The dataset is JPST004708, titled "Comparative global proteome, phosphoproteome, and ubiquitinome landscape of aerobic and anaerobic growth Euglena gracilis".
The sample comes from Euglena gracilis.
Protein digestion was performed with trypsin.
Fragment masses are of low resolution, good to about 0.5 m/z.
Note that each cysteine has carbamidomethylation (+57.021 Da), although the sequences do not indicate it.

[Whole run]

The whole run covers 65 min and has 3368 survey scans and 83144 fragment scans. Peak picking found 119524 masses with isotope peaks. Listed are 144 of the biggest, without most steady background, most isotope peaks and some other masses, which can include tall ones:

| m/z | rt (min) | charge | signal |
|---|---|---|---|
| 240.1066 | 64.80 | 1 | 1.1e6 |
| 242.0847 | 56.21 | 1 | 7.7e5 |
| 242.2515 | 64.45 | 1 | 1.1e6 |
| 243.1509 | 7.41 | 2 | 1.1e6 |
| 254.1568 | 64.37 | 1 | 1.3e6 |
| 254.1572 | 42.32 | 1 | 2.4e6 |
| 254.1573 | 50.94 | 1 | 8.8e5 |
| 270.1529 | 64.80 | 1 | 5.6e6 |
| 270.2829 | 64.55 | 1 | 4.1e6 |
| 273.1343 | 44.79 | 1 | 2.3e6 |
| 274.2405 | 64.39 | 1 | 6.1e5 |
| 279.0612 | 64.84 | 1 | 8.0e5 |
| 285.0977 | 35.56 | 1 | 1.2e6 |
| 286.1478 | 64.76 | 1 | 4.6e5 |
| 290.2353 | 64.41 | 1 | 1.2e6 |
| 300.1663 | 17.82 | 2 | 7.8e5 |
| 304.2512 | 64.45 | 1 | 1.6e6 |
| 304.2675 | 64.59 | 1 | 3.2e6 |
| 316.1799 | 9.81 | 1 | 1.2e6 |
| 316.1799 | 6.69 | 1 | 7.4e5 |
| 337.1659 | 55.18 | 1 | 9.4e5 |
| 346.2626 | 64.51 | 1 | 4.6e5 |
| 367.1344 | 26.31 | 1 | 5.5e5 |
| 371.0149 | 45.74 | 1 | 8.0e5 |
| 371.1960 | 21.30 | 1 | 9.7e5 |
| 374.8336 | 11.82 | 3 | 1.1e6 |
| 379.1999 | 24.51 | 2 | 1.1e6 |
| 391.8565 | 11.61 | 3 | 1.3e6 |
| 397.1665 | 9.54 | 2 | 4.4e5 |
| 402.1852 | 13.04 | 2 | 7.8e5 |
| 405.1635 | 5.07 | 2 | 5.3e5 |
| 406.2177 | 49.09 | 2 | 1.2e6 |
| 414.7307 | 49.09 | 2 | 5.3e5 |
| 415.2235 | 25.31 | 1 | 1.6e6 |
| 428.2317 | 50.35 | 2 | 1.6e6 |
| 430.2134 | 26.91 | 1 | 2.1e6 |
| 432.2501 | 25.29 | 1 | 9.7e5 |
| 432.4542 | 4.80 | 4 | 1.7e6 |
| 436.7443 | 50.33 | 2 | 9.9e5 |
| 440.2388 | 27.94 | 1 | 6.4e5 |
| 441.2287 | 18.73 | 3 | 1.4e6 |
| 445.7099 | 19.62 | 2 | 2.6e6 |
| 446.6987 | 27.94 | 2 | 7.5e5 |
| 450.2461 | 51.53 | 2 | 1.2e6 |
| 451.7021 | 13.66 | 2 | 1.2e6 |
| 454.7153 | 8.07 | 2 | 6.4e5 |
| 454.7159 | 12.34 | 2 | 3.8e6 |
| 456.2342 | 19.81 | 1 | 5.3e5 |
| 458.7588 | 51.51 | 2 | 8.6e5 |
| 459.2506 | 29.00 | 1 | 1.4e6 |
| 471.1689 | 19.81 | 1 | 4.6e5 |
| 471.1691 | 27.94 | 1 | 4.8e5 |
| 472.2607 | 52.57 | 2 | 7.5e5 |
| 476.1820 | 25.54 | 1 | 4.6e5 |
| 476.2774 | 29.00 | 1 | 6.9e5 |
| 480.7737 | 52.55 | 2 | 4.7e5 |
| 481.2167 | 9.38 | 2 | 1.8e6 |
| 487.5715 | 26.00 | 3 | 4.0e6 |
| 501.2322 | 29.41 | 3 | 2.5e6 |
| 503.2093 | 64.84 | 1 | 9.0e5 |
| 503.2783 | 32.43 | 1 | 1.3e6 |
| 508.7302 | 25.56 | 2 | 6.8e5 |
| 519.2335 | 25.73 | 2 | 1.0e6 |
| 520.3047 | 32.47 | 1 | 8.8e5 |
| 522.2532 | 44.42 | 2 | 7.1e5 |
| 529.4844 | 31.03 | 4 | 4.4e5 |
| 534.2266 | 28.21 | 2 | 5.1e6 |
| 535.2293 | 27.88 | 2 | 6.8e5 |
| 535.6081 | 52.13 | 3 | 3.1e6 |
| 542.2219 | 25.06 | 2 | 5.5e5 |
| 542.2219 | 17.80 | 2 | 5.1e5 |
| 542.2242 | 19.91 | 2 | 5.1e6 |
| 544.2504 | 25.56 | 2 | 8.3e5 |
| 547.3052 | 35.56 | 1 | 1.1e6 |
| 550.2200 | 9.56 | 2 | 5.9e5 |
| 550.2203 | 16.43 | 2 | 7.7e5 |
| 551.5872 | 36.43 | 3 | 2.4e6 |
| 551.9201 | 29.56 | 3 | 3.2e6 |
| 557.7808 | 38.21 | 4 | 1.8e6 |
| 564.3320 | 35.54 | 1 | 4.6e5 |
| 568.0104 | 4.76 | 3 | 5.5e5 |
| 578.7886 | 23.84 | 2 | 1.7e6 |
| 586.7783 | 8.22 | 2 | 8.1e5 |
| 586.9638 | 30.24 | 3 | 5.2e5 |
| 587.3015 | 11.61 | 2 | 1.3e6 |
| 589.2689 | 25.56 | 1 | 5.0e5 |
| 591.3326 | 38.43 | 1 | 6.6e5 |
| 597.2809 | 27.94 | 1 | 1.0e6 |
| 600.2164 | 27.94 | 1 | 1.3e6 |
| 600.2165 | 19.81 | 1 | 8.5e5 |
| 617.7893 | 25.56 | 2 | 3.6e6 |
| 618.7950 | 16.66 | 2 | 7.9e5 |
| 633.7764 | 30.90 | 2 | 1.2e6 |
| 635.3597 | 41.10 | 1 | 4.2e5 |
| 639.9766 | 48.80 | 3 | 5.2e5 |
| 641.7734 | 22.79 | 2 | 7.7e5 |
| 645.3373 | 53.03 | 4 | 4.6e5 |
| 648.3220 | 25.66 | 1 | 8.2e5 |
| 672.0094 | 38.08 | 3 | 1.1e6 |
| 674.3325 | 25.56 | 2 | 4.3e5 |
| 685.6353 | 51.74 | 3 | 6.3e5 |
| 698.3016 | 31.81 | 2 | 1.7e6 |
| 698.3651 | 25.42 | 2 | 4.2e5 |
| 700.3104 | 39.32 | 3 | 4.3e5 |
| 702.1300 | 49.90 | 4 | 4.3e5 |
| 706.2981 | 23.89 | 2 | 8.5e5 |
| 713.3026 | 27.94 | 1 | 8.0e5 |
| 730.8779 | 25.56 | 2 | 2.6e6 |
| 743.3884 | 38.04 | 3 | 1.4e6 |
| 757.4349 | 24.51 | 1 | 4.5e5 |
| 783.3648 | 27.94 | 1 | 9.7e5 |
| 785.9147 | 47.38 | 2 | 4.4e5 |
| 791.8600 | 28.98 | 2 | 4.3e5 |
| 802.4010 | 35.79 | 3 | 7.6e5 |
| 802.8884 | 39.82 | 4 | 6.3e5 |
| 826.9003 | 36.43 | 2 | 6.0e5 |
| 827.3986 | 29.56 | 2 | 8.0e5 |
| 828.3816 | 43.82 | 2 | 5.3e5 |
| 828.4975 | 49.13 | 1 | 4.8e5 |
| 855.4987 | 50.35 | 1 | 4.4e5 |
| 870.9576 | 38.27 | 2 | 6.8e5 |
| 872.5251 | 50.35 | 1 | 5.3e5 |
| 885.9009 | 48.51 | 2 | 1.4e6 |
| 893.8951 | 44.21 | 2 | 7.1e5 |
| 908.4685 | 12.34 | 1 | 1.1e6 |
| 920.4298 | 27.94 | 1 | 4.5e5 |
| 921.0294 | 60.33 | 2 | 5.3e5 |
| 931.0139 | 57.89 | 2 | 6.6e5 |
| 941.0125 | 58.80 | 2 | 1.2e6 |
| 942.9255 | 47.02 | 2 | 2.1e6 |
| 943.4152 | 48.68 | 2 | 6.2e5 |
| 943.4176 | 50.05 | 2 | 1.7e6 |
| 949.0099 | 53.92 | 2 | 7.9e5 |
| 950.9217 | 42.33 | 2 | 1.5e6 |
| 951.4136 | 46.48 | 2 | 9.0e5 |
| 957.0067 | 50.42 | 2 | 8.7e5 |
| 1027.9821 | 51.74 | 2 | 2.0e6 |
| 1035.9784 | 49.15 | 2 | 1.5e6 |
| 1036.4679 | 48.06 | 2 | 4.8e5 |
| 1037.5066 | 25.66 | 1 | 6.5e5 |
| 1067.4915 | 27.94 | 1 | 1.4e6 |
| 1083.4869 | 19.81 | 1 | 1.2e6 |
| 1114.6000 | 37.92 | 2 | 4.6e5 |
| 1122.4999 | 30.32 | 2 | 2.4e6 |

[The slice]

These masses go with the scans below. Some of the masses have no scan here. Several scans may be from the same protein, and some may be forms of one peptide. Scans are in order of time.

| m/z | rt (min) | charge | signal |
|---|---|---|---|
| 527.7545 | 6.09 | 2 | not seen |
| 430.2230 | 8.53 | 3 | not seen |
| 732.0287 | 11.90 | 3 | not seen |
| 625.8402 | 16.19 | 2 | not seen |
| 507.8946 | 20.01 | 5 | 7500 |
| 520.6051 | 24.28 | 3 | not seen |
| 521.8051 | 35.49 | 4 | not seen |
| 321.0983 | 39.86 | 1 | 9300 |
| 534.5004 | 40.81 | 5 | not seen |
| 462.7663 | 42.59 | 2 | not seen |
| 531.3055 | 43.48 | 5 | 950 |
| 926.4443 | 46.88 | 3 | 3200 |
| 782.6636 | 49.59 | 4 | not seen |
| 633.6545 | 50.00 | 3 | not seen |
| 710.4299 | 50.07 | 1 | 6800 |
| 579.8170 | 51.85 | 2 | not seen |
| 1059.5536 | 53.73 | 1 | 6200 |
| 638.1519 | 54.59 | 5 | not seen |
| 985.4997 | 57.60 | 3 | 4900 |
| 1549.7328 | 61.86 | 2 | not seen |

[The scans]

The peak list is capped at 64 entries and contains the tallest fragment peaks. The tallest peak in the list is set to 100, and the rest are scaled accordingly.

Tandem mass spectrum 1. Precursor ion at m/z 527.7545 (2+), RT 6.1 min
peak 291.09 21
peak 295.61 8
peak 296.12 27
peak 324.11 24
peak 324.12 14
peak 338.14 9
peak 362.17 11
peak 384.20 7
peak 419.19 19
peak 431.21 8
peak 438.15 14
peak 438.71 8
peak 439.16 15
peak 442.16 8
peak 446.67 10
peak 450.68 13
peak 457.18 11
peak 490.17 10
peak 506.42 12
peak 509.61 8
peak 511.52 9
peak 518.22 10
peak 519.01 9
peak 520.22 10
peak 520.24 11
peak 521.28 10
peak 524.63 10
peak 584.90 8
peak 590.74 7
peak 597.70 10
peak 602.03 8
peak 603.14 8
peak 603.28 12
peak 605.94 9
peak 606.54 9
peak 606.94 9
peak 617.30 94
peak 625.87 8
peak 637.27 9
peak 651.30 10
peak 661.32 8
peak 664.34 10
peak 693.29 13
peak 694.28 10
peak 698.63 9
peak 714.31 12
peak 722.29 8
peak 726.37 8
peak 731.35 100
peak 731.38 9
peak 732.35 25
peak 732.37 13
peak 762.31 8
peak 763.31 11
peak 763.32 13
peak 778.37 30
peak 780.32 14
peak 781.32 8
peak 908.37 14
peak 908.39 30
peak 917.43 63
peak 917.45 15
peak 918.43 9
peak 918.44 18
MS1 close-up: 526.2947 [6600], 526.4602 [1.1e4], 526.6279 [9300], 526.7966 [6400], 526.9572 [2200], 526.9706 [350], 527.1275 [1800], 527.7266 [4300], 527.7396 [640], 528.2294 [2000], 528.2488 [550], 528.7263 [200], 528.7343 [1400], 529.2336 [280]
Top candidate: HWNPTGSQK (near certain)
Assignments: y7+ = 731.35, y6+ = 617.30, y8+ = 917.43, b8+ = 908.39, a2+ = 296.12, b2+ = 324.11, y4+ = 419.19, b3+ = 438.15, b7+ = 780.32, b6+ = 693.29, b7-NH3+ = 763.32, y7-NH3+ = 714.31, y3+ = 362.17, y5+ = 520.24, b4-NH3+ = 518.22, b7-H2O+ = 762.31, b7+ isotope = 781.32

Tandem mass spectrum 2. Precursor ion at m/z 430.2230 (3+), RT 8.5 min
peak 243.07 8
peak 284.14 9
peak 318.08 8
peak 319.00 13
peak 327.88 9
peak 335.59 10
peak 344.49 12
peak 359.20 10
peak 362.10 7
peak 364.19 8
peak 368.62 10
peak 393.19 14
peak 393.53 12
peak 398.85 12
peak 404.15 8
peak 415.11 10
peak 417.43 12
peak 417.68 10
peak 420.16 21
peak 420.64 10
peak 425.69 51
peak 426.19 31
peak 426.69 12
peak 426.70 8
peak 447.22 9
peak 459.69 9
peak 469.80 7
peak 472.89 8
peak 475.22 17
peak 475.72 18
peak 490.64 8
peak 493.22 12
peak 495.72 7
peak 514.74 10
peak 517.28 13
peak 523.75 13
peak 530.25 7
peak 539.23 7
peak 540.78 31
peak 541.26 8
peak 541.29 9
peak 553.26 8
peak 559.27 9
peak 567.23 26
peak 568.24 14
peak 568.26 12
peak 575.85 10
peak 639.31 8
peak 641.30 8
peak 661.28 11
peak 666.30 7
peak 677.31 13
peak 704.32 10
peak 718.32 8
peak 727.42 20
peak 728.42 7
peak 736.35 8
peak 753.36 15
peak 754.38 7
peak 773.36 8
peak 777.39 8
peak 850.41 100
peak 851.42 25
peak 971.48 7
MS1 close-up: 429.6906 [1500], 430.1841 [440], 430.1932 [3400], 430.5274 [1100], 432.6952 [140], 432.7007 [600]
Top candidate: GNAPVPNAHFHK (near certain)
Assignments: y7+ = 850.41, y7++ = 425.69, y7+ isotope = 851.42, y8++ = 475.72, y6+ = 753.36, y9++ = 523.75, y2+ = 284.14, y10++ = 559.27, y5+ = 639.31, b3+ = 243.07, y6-NH3+ = 736.35, y6+ isotope = 754.38

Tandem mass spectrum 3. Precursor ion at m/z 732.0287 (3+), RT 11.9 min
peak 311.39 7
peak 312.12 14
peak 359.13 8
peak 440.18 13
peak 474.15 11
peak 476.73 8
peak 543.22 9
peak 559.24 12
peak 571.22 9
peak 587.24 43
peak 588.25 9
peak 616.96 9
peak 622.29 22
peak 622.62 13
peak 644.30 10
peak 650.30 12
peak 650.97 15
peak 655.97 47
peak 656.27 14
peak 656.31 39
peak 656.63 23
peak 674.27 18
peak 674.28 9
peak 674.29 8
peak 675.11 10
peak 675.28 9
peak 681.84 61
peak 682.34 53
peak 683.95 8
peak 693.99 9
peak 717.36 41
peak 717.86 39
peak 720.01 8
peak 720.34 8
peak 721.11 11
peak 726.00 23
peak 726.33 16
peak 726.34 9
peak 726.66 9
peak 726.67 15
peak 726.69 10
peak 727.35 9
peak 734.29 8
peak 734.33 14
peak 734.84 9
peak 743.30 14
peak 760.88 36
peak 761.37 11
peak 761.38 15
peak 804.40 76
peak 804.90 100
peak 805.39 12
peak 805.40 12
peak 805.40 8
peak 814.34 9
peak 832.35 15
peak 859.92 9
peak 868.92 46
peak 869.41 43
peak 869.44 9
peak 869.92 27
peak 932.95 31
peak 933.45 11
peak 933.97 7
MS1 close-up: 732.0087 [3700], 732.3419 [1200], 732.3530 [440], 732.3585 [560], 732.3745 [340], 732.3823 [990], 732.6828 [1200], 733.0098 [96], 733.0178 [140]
Top candidate: DLTQESSAPVNTPHSAAK[GG]AR (very likely)
Assignments: y15++ = 804.90, y12++ = 681.84, y18+++ = 655.97, y16++ = 868.92, b5+ = 587.24, y6+ = 717.36, y13++ = 717.86, y14++ = 760.88, y17++ = 932.95, b12++ or y17+++ = 622.29, b6+ = 674.27, precursor-H2O+++ = 726.33, b8+ = 832.35, b3-H2O+ = 312.12, b7-H2O+ = 743.30, b4-H2O+ = 440.18, y4+ or a5+ = 559.24, b5+ isotope = 588.25, b8-H2O+ = 814.34, y8++ = 476.73

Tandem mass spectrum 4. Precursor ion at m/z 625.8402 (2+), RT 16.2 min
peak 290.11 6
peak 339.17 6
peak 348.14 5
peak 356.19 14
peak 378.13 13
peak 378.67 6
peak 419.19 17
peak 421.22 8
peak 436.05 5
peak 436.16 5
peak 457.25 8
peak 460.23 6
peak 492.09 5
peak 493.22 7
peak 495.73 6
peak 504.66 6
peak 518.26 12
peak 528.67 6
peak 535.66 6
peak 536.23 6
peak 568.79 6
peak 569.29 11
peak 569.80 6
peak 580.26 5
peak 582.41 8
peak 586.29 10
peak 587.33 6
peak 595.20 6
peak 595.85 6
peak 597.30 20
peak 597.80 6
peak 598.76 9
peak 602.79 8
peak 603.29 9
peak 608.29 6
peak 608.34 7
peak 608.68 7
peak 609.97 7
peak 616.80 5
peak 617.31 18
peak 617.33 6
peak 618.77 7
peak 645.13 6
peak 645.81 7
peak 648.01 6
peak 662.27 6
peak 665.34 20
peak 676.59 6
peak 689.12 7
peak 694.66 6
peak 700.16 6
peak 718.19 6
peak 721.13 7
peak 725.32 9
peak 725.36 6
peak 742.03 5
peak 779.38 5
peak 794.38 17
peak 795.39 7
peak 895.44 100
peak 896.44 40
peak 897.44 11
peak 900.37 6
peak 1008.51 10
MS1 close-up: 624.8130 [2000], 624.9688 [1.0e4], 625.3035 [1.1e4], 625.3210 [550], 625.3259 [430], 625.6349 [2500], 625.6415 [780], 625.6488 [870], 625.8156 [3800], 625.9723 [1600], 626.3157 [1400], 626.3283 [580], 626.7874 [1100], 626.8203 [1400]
Top candidate: K[GG]LTEFVNTGK (near certain)
Assignments: y8+ = 895.44, y8+ isotope = 896.44, y6+ = 665.34, y7+ = 794.38, y4+ = 419.19, b2+ = 356.19, y5+ = 518.26, b4-NH3+ = 569.29, b4+ = 586.29, y9+ = 1008.51, b3+ = 457.25, y7+ isotope = 795.39, b2-NH3+ = 339.17

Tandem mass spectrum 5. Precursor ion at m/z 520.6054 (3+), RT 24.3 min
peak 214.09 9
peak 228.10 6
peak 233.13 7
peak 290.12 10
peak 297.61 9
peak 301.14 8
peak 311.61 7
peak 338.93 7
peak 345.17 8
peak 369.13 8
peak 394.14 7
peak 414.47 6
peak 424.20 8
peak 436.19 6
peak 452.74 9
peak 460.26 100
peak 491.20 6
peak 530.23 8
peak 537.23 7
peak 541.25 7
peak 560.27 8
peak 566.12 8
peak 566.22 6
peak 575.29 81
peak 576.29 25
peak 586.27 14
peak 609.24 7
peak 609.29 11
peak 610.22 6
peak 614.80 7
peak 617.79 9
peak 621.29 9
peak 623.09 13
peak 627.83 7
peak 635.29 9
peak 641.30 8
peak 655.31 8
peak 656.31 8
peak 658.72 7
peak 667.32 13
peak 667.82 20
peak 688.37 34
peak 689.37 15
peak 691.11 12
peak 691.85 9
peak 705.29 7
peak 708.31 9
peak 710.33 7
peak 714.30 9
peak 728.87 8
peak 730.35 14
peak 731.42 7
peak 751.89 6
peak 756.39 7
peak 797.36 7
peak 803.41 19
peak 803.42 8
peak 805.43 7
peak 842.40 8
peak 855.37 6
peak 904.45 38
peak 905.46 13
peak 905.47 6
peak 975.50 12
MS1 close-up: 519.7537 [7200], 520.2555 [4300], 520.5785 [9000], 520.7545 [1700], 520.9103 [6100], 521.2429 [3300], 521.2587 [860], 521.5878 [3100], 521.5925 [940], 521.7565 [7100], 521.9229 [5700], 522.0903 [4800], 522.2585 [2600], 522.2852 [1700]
Top candidate: NIDK[GG]ATDLDSVVR (near certain)
Assignments: y4+ = 460.26, y5+ = 575.29, y8+ = 904.45, y6+ = 688.37, y5+ isotope = 576.29, y7+ = 803.41, y6+ isotope = 689.37, y11++ = 667.32, y8+ isotope = 905.46, y9+ = 975.50, y10++ = 609.29, b11-NH3++ or b11-H2O++ = 635.29, y8++ = 452.74, y6++ = 345.17, b7-NH3+ = 855.37, b2+ = 228.10

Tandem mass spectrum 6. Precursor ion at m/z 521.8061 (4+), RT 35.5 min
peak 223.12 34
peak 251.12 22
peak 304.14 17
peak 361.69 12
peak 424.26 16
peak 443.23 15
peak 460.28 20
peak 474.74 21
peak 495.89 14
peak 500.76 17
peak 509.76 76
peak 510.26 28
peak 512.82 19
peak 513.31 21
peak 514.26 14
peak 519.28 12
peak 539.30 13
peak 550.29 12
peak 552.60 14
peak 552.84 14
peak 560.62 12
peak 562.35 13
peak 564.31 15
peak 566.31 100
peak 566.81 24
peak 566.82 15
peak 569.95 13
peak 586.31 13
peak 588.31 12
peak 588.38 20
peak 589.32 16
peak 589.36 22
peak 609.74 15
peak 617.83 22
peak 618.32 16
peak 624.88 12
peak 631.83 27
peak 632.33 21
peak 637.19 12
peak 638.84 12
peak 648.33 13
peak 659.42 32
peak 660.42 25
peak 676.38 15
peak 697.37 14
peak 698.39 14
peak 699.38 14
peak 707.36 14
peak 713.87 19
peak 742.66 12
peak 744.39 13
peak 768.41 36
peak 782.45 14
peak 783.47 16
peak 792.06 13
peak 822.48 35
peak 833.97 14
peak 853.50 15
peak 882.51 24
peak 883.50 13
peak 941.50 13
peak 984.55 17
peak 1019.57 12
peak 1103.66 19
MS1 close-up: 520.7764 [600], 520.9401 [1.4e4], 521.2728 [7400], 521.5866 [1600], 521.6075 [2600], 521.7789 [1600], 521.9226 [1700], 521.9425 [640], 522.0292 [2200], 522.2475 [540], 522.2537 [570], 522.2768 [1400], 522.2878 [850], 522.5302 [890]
Top candidate: HIAPSTRIAAIMYAKTVLK (near certain)
Assignments: b11++ = 566.31, b10++ = 509.76, y7+ = 822.48, a2+ = 223.12, y6+ = 659.42, b12++ = 631.83, y16++ = 882.51, b2+ = 251.12, b9++ = 474.74, y5+ = 588.38, y4+ = 460.28, b13++ = 713.87, b3-H2O+ or b6++ = 304.14, y4-NH3+ = 443.23, y15++ = 833.97

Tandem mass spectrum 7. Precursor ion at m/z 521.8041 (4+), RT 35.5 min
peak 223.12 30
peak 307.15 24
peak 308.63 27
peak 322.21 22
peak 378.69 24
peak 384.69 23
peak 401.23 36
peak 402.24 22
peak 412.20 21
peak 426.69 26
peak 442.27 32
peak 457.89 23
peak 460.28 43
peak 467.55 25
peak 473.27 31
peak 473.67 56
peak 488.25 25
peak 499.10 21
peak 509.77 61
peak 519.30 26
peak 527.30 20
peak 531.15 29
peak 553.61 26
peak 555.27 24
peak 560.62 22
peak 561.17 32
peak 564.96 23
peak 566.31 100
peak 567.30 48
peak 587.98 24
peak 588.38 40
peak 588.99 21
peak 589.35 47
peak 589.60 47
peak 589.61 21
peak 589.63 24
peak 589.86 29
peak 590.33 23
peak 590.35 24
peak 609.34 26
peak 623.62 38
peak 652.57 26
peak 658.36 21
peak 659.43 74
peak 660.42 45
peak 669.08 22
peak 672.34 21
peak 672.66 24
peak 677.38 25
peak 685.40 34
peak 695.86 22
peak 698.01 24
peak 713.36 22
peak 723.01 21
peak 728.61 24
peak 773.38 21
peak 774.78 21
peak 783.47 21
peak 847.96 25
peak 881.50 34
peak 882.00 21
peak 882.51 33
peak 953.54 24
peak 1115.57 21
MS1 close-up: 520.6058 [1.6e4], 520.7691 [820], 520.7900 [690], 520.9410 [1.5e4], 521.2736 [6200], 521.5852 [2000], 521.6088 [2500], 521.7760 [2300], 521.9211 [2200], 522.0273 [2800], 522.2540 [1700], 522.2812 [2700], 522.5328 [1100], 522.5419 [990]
Same precursor as scan 6 and at about the same time. Recurring here: that scan's b10++, b11++, y4+, y5+ and y6+.
Top candidate: HIAPSTRIAAIMYAKTVLK (near certain)
Assignments: b11++ = 566.31, y6+ = 659.43, b10++ = 509.77, b6-H2O+ = 589.35, y4+ = 460.28, y5+ = 588.38, b4-H2O+ = 401.23, a2+ = 223.12, b5-H2O+ = 488.25, y8+ = 953.54, b3+ = 322.21, b13++ = 713.36, y16++ = 882.00, y14+++ = 527.30

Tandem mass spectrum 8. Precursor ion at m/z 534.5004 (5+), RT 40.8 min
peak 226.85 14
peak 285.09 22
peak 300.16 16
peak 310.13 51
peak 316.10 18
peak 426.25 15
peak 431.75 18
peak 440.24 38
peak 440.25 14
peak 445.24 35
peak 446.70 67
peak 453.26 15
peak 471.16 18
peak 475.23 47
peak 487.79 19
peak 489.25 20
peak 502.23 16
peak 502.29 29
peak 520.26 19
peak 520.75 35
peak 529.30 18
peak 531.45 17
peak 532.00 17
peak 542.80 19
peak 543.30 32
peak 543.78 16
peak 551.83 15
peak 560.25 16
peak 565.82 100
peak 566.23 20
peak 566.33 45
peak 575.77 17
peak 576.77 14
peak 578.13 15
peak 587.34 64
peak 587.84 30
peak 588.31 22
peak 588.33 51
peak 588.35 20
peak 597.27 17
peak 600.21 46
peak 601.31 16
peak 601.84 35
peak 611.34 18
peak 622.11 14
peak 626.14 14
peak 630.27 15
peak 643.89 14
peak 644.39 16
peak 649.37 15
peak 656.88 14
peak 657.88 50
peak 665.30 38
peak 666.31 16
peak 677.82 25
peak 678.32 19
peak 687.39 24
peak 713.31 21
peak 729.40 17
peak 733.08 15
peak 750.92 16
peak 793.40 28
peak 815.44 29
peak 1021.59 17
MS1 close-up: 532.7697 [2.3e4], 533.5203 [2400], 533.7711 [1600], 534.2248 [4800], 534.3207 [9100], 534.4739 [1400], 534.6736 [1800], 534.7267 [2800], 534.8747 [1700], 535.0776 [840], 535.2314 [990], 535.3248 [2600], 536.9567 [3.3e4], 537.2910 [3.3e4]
Top candidate: GLLRRGVHIQALWEFVKVQGM[Oxidation]SK (near certain)
Assignments: b10++ = 565.82, y8++ = 446.70, b12++ = 657.88, y5+ = 566.33, y6+ = 665.30, b4+ = 440.24, b11++ = 601.84, b8++ = 445.24, b14++ = 815.44, y7+ = 793.40, y11++ = 677.82, y9++ = 520.26, b13++ = 750.92, y6+ isotope = 666.31

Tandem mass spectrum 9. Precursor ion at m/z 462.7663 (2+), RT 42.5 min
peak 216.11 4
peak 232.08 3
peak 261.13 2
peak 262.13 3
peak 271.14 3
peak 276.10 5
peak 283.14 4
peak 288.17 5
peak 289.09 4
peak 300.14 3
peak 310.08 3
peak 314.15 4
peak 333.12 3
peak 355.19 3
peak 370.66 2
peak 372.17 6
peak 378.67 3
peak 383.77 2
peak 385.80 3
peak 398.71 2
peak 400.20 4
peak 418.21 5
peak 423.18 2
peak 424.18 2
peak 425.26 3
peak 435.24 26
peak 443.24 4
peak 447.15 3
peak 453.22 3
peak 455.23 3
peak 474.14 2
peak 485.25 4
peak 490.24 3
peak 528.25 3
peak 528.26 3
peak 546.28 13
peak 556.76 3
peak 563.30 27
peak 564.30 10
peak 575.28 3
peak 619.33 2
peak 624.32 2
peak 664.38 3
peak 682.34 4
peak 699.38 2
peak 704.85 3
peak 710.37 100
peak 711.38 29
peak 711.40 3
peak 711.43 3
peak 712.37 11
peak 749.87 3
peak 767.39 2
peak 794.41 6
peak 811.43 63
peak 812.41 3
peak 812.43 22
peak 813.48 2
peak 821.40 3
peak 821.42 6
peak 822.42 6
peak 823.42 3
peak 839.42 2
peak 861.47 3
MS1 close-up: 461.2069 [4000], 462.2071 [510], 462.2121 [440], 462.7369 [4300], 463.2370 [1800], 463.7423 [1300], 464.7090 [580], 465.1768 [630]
Top candidate: LTFQFLR (very likely)
Assignments: y5+ = 710.37, y6+ = 811.43, y5+ isotope = 711.38, y4+ = 563.30, y3+ = 435.24, y4-NH3+ = 546.28, y4+ isotope = 564.30, y6-NH3+ = 794.41, y3-NH3+ = 418.21, y2+ = 288.17, y6+ isotope = 812.41, b4+ = 490.24, y2-NH3+ = 271.14, b5-H2O+ = 619.33

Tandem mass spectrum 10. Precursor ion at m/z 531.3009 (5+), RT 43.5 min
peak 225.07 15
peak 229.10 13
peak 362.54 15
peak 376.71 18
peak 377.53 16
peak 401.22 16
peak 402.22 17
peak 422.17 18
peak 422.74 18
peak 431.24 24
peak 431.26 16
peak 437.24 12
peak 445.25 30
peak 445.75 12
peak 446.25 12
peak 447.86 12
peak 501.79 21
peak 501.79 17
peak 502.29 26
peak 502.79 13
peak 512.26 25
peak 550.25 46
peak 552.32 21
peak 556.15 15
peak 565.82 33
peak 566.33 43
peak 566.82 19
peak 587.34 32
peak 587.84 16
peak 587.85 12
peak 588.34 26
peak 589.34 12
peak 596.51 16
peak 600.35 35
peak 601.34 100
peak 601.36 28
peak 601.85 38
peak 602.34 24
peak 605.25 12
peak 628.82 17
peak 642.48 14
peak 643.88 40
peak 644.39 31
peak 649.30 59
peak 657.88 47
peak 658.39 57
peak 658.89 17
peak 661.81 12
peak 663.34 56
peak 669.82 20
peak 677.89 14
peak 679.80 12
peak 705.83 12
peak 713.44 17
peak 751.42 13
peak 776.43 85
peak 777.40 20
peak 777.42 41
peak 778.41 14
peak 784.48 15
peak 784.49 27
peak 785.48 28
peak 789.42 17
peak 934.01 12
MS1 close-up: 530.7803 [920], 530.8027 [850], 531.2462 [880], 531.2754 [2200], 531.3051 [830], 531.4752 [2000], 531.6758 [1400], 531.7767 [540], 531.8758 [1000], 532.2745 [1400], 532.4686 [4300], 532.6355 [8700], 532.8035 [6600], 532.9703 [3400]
Compared with scan 8, this peptide measures about 16.00 Da lighter. Recurring here: that scan's b8++. Moved by the same mass, divided by the ion's charge: scan 8's y5+ to 550.25, y6+ to 649.30, y11++ to 669.82.
Top candidate: GLLRRGVHIQALWEFVKVQGMSK (near certain)
Assignments: b11++ = 601.34, y6+ = 649.30, b12++ = 658.39, y5+ = 550.25, b10++ = 566.33, b8++ = 445.25, b9++ = 501.79, y11++ = 669.82, y4+ = 422.17, b7++ = 376.71, b5+ = 596.51

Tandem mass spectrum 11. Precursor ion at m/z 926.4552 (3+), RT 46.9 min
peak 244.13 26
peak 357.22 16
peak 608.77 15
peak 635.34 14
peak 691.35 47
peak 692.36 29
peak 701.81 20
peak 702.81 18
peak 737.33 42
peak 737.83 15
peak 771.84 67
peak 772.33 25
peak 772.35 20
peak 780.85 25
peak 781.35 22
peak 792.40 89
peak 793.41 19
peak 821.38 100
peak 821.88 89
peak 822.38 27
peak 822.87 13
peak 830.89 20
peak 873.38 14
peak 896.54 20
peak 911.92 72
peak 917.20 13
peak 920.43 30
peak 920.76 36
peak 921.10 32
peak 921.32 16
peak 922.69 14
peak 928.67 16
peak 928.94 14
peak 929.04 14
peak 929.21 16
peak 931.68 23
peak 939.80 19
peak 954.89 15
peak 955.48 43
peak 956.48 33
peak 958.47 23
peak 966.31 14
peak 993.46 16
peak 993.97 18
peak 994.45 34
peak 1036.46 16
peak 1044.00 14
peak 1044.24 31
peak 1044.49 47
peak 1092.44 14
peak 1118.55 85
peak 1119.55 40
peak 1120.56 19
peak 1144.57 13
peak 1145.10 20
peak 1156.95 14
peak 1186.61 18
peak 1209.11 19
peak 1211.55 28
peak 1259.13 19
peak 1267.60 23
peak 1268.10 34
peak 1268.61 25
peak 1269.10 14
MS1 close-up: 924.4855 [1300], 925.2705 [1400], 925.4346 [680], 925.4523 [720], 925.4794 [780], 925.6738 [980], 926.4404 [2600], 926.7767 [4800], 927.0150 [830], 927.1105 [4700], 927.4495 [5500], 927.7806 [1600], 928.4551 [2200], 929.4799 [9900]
Top candidate: NM[Oxidation]VETAAVRDIADASVYYTGYNLPK (near certain)
Assignments: b16-H2O++ = 821.38, y7+ = 792.40, y9+ = 1118.55, b17++ = 911.92, b15-H2O++ = 771.84, b19++ = 1044.49, y6+ = 691.35, y8+ = 955.48, b14++ = 737.33, y9+ isotope = 1119.55, precursor-H2O+++ = 920.76, y8+ isotope = 956.48, b22++ = 1211.55, y2+ = 244.13, b15++ = 780.85, b23++ = 1267.60, b16++ = 830.89, b13++ = 701.81, y7+ isotope = 793.41, y22++ = 1209.11, b18++ = 993.97, y3+ = 357.22, b11++ = 608.77, b12-H2O++ = 635.34, y21++ = 1144.57

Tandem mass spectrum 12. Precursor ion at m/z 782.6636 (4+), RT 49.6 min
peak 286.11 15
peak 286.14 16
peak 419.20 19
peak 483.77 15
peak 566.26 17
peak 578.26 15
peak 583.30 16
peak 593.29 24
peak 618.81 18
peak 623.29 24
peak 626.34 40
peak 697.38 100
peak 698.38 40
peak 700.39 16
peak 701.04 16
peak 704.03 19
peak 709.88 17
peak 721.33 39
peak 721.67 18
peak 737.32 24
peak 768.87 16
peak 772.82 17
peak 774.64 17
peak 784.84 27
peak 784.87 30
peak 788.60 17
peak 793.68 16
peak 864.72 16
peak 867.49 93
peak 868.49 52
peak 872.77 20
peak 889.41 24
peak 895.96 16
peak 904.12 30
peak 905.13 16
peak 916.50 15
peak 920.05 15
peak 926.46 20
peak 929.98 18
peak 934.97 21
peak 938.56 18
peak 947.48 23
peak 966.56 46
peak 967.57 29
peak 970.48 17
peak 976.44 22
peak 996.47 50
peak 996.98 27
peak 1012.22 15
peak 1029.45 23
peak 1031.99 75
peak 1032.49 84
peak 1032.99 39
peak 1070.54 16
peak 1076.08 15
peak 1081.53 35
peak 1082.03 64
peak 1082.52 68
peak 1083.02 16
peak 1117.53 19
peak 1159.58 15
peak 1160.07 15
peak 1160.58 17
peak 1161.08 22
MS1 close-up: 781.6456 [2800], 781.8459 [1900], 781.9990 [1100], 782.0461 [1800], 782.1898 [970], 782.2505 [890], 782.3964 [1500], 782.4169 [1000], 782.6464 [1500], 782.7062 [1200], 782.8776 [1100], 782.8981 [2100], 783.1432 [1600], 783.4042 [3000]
Top candidate: RQLLDALGVVASEYRWKIYENGFSGQK (near certain)
Assignments: b6+ = 697.38, b8+ = 867.49, y17++ = 1032.49, y18++ = 1082.03, b8+ isotope = 868.49, y16++ = 996.47, b9+ = 966.56, b6+ isotope = 698.38, b5+ = 626.34, y18+++ = 721.33, b9+ isotope = 967.57, y6+ = 623.29, y7+ = 737.32, y9+ = 1029.45, y4+ = 419.20, b16++ = 929.98, a9+ = 938.56, y5+ = 566.26, b9++ = 483.77, y20++ = 1160.07

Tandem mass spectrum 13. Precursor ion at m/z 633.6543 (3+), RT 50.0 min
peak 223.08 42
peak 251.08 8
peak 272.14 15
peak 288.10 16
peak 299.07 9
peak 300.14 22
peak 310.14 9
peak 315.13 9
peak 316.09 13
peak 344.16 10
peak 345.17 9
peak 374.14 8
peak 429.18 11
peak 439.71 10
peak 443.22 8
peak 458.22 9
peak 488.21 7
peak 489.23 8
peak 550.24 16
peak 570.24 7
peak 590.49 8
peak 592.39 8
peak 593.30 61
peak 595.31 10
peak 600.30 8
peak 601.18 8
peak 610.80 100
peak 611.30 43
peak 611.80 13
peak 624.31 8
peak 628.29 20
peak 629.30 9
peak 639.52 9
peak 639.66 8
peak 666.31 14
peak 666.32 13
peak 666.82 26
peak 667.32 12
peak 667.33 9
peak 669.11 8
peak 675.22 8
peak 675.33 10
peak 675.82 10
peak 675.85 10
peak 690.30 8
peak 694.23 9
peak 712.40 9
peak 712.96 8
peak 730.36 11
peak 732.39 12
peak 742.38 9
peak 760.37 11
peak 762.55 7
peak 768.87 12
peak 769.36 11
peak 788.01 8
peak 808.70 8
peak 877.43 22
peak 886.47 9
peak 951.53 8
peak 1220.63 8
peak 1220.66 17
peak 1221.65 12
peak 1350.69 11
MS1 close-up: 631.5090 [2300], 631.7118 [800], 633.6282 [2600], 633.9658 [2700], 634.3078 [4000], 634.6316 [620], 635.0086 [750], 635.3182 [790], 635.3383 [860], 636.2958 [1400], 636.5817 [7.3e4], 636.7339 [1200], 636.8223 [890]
Top candidate: SYLWEPFVFHPSVYK (near certain)
Assignments: y10++ = 610.80, y5+ = 593.30, a2+ = 223.08, y7+ = 877.43, y10+ = 1220.66, b4+ = 550.24, y11-H2O++ = 666.31, y10+ isotope = 1221.65, y12++ = 768.87, y6+ = 730.36, y7++ = 439.71, y11++ = 675.33, y2+ = 310.14, y6-H2O+ = 712.40, y8++ = 489.23, b2+ = 251.08

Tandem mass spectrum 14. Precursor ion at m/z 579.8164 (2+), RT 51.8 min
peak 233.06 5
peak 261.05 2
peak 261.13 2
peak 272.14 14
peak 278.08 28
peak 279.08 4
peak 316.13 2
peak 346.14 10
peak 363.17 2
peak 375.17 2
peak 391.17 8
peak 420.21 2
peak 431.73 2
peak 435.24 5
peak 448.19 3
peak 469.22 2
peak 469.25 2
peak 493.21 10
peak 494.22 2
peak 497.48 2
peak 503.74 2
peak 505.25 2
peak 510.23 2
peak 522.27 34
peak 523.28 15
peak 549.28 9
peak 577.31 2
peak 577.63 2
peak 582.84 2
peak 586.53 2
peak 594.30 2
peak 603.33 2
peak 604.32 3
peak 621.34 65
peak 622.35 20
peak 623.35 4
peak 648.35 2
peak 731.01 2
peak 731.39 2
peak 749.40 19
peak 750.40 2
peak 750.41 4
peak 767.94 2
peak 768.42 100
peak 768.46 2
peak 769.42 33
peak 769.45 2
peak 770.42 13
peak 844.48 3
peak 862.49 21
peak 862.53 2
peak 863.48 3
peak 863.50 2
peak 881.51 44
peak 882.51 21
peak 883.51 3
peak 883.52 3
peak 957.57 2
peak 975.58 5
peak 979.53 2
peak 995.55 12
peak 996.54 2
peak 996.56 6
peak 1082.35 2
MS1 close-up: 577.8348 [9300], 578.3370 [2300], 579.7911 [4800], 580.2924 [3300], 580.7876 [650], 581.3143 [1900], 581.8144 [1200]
Top candidate: YNIFVSFLR (near certain)
Assignments: y6+ = 768.42, y5+ = 621.34, y7+ = 881.51, y4+ = 522.27, b2+ = 278.08, y7+ isotope = 882.51, y5+ isotope = 622.35, y4+ isotope = 523.28, y8+ = 995.55, b3+ = 391.17, y3+ = 435.24, y5-NH3+ = 604.32, b2-NH3+ = 261.05, y8+ isotope = 996.54

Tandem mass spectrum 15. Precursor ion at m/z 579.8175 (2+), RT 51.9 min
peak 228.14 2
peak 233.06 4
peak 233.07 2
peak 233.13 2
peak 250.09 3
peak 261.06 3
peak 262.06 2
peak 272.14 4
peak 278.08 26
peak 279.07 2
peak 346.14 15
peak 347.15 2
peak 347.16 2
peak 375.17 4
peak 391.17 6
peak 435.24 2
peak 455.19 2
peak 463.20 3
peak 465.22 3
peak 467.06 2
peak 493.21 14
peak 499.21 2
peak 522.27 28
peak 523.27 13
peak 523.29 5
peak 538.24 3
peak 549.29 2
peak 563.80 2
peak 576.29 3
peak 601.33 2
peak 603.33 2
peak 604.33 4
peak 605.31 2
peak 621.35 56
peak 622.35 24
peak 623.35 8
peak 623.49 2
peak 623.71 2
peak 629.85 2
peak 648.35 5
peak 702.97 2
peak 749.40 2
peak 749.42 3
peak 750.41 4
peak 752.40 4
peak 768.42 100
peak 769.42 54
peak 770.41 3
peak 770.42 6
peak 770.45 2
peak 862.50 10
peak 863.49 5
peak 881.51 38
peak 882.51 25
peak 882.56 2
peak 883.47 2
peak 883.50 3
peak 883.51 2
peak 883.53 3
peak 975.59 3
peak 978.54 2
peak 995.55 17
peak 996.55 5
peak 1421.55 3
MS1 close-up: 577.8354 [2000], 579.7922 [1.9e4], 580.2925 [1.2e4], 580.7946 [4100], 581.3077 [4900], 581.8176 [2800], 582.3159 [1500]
Same precursor as scan 14 and at about the same time. Recurring here: scan 14's b2+, b3+, y3+, y4+, y5+, y6+, y7+ and y8+.
Top candidate: YNIFVSFLR (near certain)
Assignments: y6+ = 768.42, y5+ = 621.35, y6+ isotope = 769.42, y7+ = 881.51, y4+ = 522.27, b2+ = 278.08, y7+ isotope = 882.51, y5+ isotope = 622.35, y8+ = 995.55, y4+ isotope = 523.27, b3+ = 391.17, y8+ isotope = 996.55, y5-NH3+ = 604.33, y6-H2O+ = 750.41, b4+ = 538.24, a2+ = 250.09, b2-NH3+ = 261.06, y3+ = 435.24, y5-H2O+ = 603.33, y8-NH3+ = 978.54, y5-NH3+ isotope = 605.31

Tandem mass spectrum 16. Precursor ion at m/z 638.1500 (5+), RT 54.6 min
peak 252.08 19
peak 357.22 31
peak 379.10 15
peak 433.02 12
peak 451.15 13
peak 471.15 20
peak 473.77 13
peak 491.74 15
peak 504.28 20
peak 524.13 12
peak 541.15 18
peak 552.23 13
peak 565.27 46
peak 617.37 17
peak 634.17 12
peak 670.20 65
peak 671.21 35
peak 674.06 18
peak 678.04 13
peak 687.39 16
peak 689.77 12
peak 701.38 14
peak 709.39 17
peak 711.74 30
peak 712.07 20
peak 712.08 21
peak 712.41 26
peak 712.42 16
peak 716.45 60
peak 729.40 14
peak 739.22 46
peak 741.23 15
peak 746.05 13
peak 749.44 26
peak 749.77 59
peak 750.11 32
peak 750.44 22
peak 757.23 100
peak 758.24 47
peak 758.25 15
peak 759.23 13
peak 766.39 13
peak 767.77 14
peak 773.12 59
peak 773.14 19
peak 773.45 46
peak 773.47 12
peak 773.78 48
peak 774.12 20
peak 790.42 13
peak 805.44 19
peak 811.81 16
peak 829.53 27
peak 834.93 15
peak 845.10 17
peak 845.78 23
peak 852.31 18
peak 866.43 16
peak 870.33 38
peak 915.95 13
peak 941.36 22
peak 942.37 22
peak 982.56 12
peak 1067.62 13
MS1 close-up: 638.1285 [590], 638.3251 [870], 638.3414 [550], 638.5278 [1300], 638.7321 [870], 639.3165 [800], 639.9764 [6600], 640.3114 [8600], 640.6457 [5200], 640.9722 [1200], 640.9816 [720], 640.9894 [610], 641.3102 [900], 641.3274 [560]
Top candidate: NHCEESLALNAERIKTYLSKLVLFPLK (near certain)
Assignments: b6+ = 757.23, b5+ = 670.20, y6+ = 716.45, y20+++ = 773.12, y19+++ = 749.77, b6+ isotope = 758.24, b6-H2O+ = 739.22, b7+ = 870.33, b5+ isotope = 671.21, y3+ = 357.22, y7+ = 829.53, b8+ = 941.36, b8++ = 471.15, y4+ = 504.28, b2+ = 252.08, b4+ = 541.15, b7-H2O+ = 852.31, y5+ = 617.37, b6++ = 379.10, y18++ = 1067.62, b4-NH3+ = 524.13

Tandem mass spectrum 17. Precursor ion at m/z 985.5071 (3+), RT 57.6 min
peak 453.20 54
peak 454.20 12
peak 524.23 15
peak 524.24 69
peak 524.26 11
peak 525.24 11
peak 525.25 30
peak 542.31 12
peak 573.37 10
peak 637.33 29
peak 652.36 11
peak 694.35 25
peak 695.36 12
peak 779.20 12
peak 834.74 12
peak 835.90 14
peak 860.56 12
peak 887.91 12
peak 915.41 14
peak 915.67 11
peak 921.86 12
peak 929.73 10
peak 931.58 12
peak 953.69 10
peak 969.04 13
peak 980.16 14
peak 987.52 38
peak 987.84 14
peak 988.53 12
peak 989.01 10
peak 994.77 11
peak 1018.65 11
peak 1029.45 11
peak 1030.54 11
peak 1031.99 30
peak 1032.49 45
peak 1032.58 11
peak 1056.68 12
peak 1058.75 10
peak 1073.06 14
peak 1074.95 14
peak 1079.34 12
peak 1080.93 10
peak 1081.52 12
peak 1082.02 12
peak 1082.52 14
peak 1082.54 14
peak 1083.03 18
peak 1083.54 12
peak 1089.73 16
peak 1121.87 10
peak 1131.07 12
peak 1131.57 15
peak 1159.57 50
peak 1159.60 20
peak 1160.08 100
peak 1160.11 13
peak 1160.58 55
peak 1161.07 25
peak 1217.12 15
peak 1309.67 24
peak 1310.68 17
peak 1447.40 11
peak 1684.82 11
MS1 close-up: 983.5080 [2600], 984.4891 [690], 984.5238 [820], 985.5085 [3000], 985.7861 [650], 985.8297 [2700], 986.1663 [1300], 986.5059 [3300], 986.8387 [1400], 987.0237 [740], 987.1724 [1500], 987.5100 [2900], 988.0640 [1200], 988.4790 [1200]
Relative to scan 12, the neutral mass is about 173.13 Da lighter. The peaks in common include scan 12's y9+, y17++ and y20++. Moved by the same mass: scan 12's b5+ to 453.20 (b4+ here), b6+ to 524.24 (b5+ here), b8+ to 694.35 (b7+ here).
Top candidate: [Gln->pyro-Glu]-QLLDALGVVASEYRWKIYENGFSGQK (very likely)
Assignments: y20++ = 1160.08, b5+ = 524.24, b4+ = 453.20, y17++ = 1032.49, y16-H2O++ = 987.52, b6+ = 637.33, b7+ = 694.35, y19++ = 1131.57, b4+ isotope = 454.20, b7+ isotope = 695.36, y18++ = 1081.52, b15+ = 1684.82, y9+ = 1029.45

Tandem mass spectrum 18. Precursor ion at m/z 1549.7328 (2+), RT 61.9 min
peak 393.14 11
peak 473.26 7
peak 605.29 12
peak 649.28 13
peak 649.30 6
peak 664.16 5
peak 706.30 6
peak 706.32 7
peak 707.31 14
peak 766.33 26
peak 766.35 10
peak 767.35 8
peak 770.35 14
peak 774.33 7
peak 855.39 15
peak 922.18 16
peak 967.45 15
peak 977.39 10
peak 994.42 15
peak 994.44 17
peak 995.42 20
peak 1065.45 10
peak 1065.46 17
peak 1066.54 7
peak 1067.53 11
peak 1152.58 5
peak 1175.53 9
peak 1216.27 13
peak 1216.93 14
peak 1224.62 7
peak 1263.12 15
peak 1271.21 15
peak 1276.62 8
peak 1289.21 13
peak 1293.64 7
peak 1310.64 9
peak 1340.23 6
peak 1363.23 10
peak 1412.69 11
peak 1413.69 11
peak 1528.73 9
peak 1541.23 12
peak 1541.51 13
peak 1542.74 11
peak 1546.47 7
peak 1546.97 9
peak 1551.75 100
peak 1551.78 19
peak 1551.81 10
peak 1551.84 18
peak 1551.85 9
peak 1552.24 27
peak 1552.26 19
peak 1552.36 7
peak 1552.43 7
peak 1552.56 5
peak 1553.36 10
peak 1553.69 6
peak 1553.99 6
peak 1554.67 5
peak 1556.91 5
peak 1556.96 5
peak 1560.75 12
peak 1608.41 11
Top candidate: M[Oxidation]QPFFVSLVSASNFWLYASSNGGLSCGR (very likely)
Assignments: b6+ = 766.33, y10+ = 994.44, y6+ or b5-H2O+ = 649.28, y11+ or b9+ = 1065.45, y10-NH3+ = 977.39, b12+ = 1310.64, b12-NH3+ = 1293.64, y7+ = 706.32, b14-H2O+ = 1553.69, b10+ = 1152.58

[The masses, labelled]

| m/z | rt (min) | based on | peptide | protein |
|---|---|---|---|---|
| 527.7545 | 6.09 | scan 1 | HWNPTGSQK | 60S large subunit ribosomal protein eL13 (A0A7L5NWR3) |
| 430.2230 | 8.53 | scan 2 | GNAPVPNAHFHK | 60S large subunit ribosomal protein eL13 (A0A7L5NWR3) |
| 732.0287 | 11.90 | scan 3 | DLTQESSAPVNTPHSAAK[GG]AR | Calcium ion binding protein (B5THA4) |
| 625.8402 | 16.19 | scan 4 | K[GG]LTEFVNTGK | glutamate--tRNA ligase (A0A1L3A3A3) |
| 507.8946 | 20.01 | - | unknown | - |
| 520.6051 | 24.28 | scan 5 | NIDK[GG]ATDLDSVVR | glutamate--tRNA ligase (A0A1L3A3A3) |
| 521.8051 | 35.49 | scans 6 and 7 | HIAPSTRIAAIMYAKTVLK | Calcium ion binding protein (B5THA4) |
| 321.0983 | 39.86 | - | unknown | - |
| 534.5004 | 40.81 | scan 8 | GLLRRGVHIQALWEFVKVQGM[Oxidation]SK | glutamate--tRNA ligase (A0A1L3A3A3) |
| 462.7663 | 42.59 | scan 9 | LTFQFLR | 60S large subunit ribosomal protein eL13 (A0A7L5NWR3) |
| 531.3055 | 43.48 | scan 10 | GLLRRGVHIQALWEFVKVQGMSK | glutamate--tRNA ligase (A0A1L3A3A3) |
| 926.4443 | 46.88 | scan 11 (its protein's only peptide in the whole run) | NM[Oxidation]VETAAVRDIADASVYYTGYNLPK | 40S ribosomal protein S26 (A0A7L5NSZ3) (rests on one peptide) |
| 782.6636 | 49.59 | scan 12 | RQLLDALGVVASEYRWKIYENGFSGQK | LDP1 |
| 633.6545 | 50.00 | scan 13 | SYLWEPFVFHPSVYK | LDP1 |
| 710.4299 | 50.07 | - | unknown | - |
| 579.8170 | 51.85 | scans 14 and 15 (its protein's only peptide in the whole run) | YNIFVSFLR | rpl20 (rests on one peptide) |
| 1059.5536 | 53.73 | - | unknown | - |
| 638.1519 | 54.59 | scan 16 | NHCEESLALNAERIKTYLSKLVLFPLK | 60S large subunit ribosomal protein eL13 (A0A7L5NWR3) |
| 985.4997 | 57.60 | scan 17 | [Gln->pyro-Glu]-QLLDALGVVASEYRWKIYENGFSGQK | LDP1 |
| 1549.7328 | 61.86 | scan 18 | M[Oxidation]QPFFVSLVSASNFWLYASSNGGLSCGR | LDP1 |

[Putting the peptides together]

- Scans 1, 2, 9 and 16: 4 peptides of 60S large subunit ribosomal protein eL13 (A0A7L5NWR3, Euglena gracilis). These scans cover residues 5-25, 111-137 and 189-195 of its 226 residues.
- Scans 3, 6 and 7: 2 peptides of Calcium ion binding protein (B5THA4, Euglena gracilis). These scans cover residues 146-165 and 239-257 of its 257 residues.
- Scans 4, 5, 8 and 10: 3 peptides of glutamate--tRNA ligase (A0A1L3A3A3, Euglena gracilis). These scans cover residues 255-264, 278-300 and 450-462 of its 545 residues.
- Scans 12, 13, 17 and 18: 4 peptides of Beta-1,3-glucan phosphorylase (LDP1, A0A8D4WZD9, Euglena gracilis). These scans cover residues 40-67, 104-118 and 726-752 of its 1150 residues.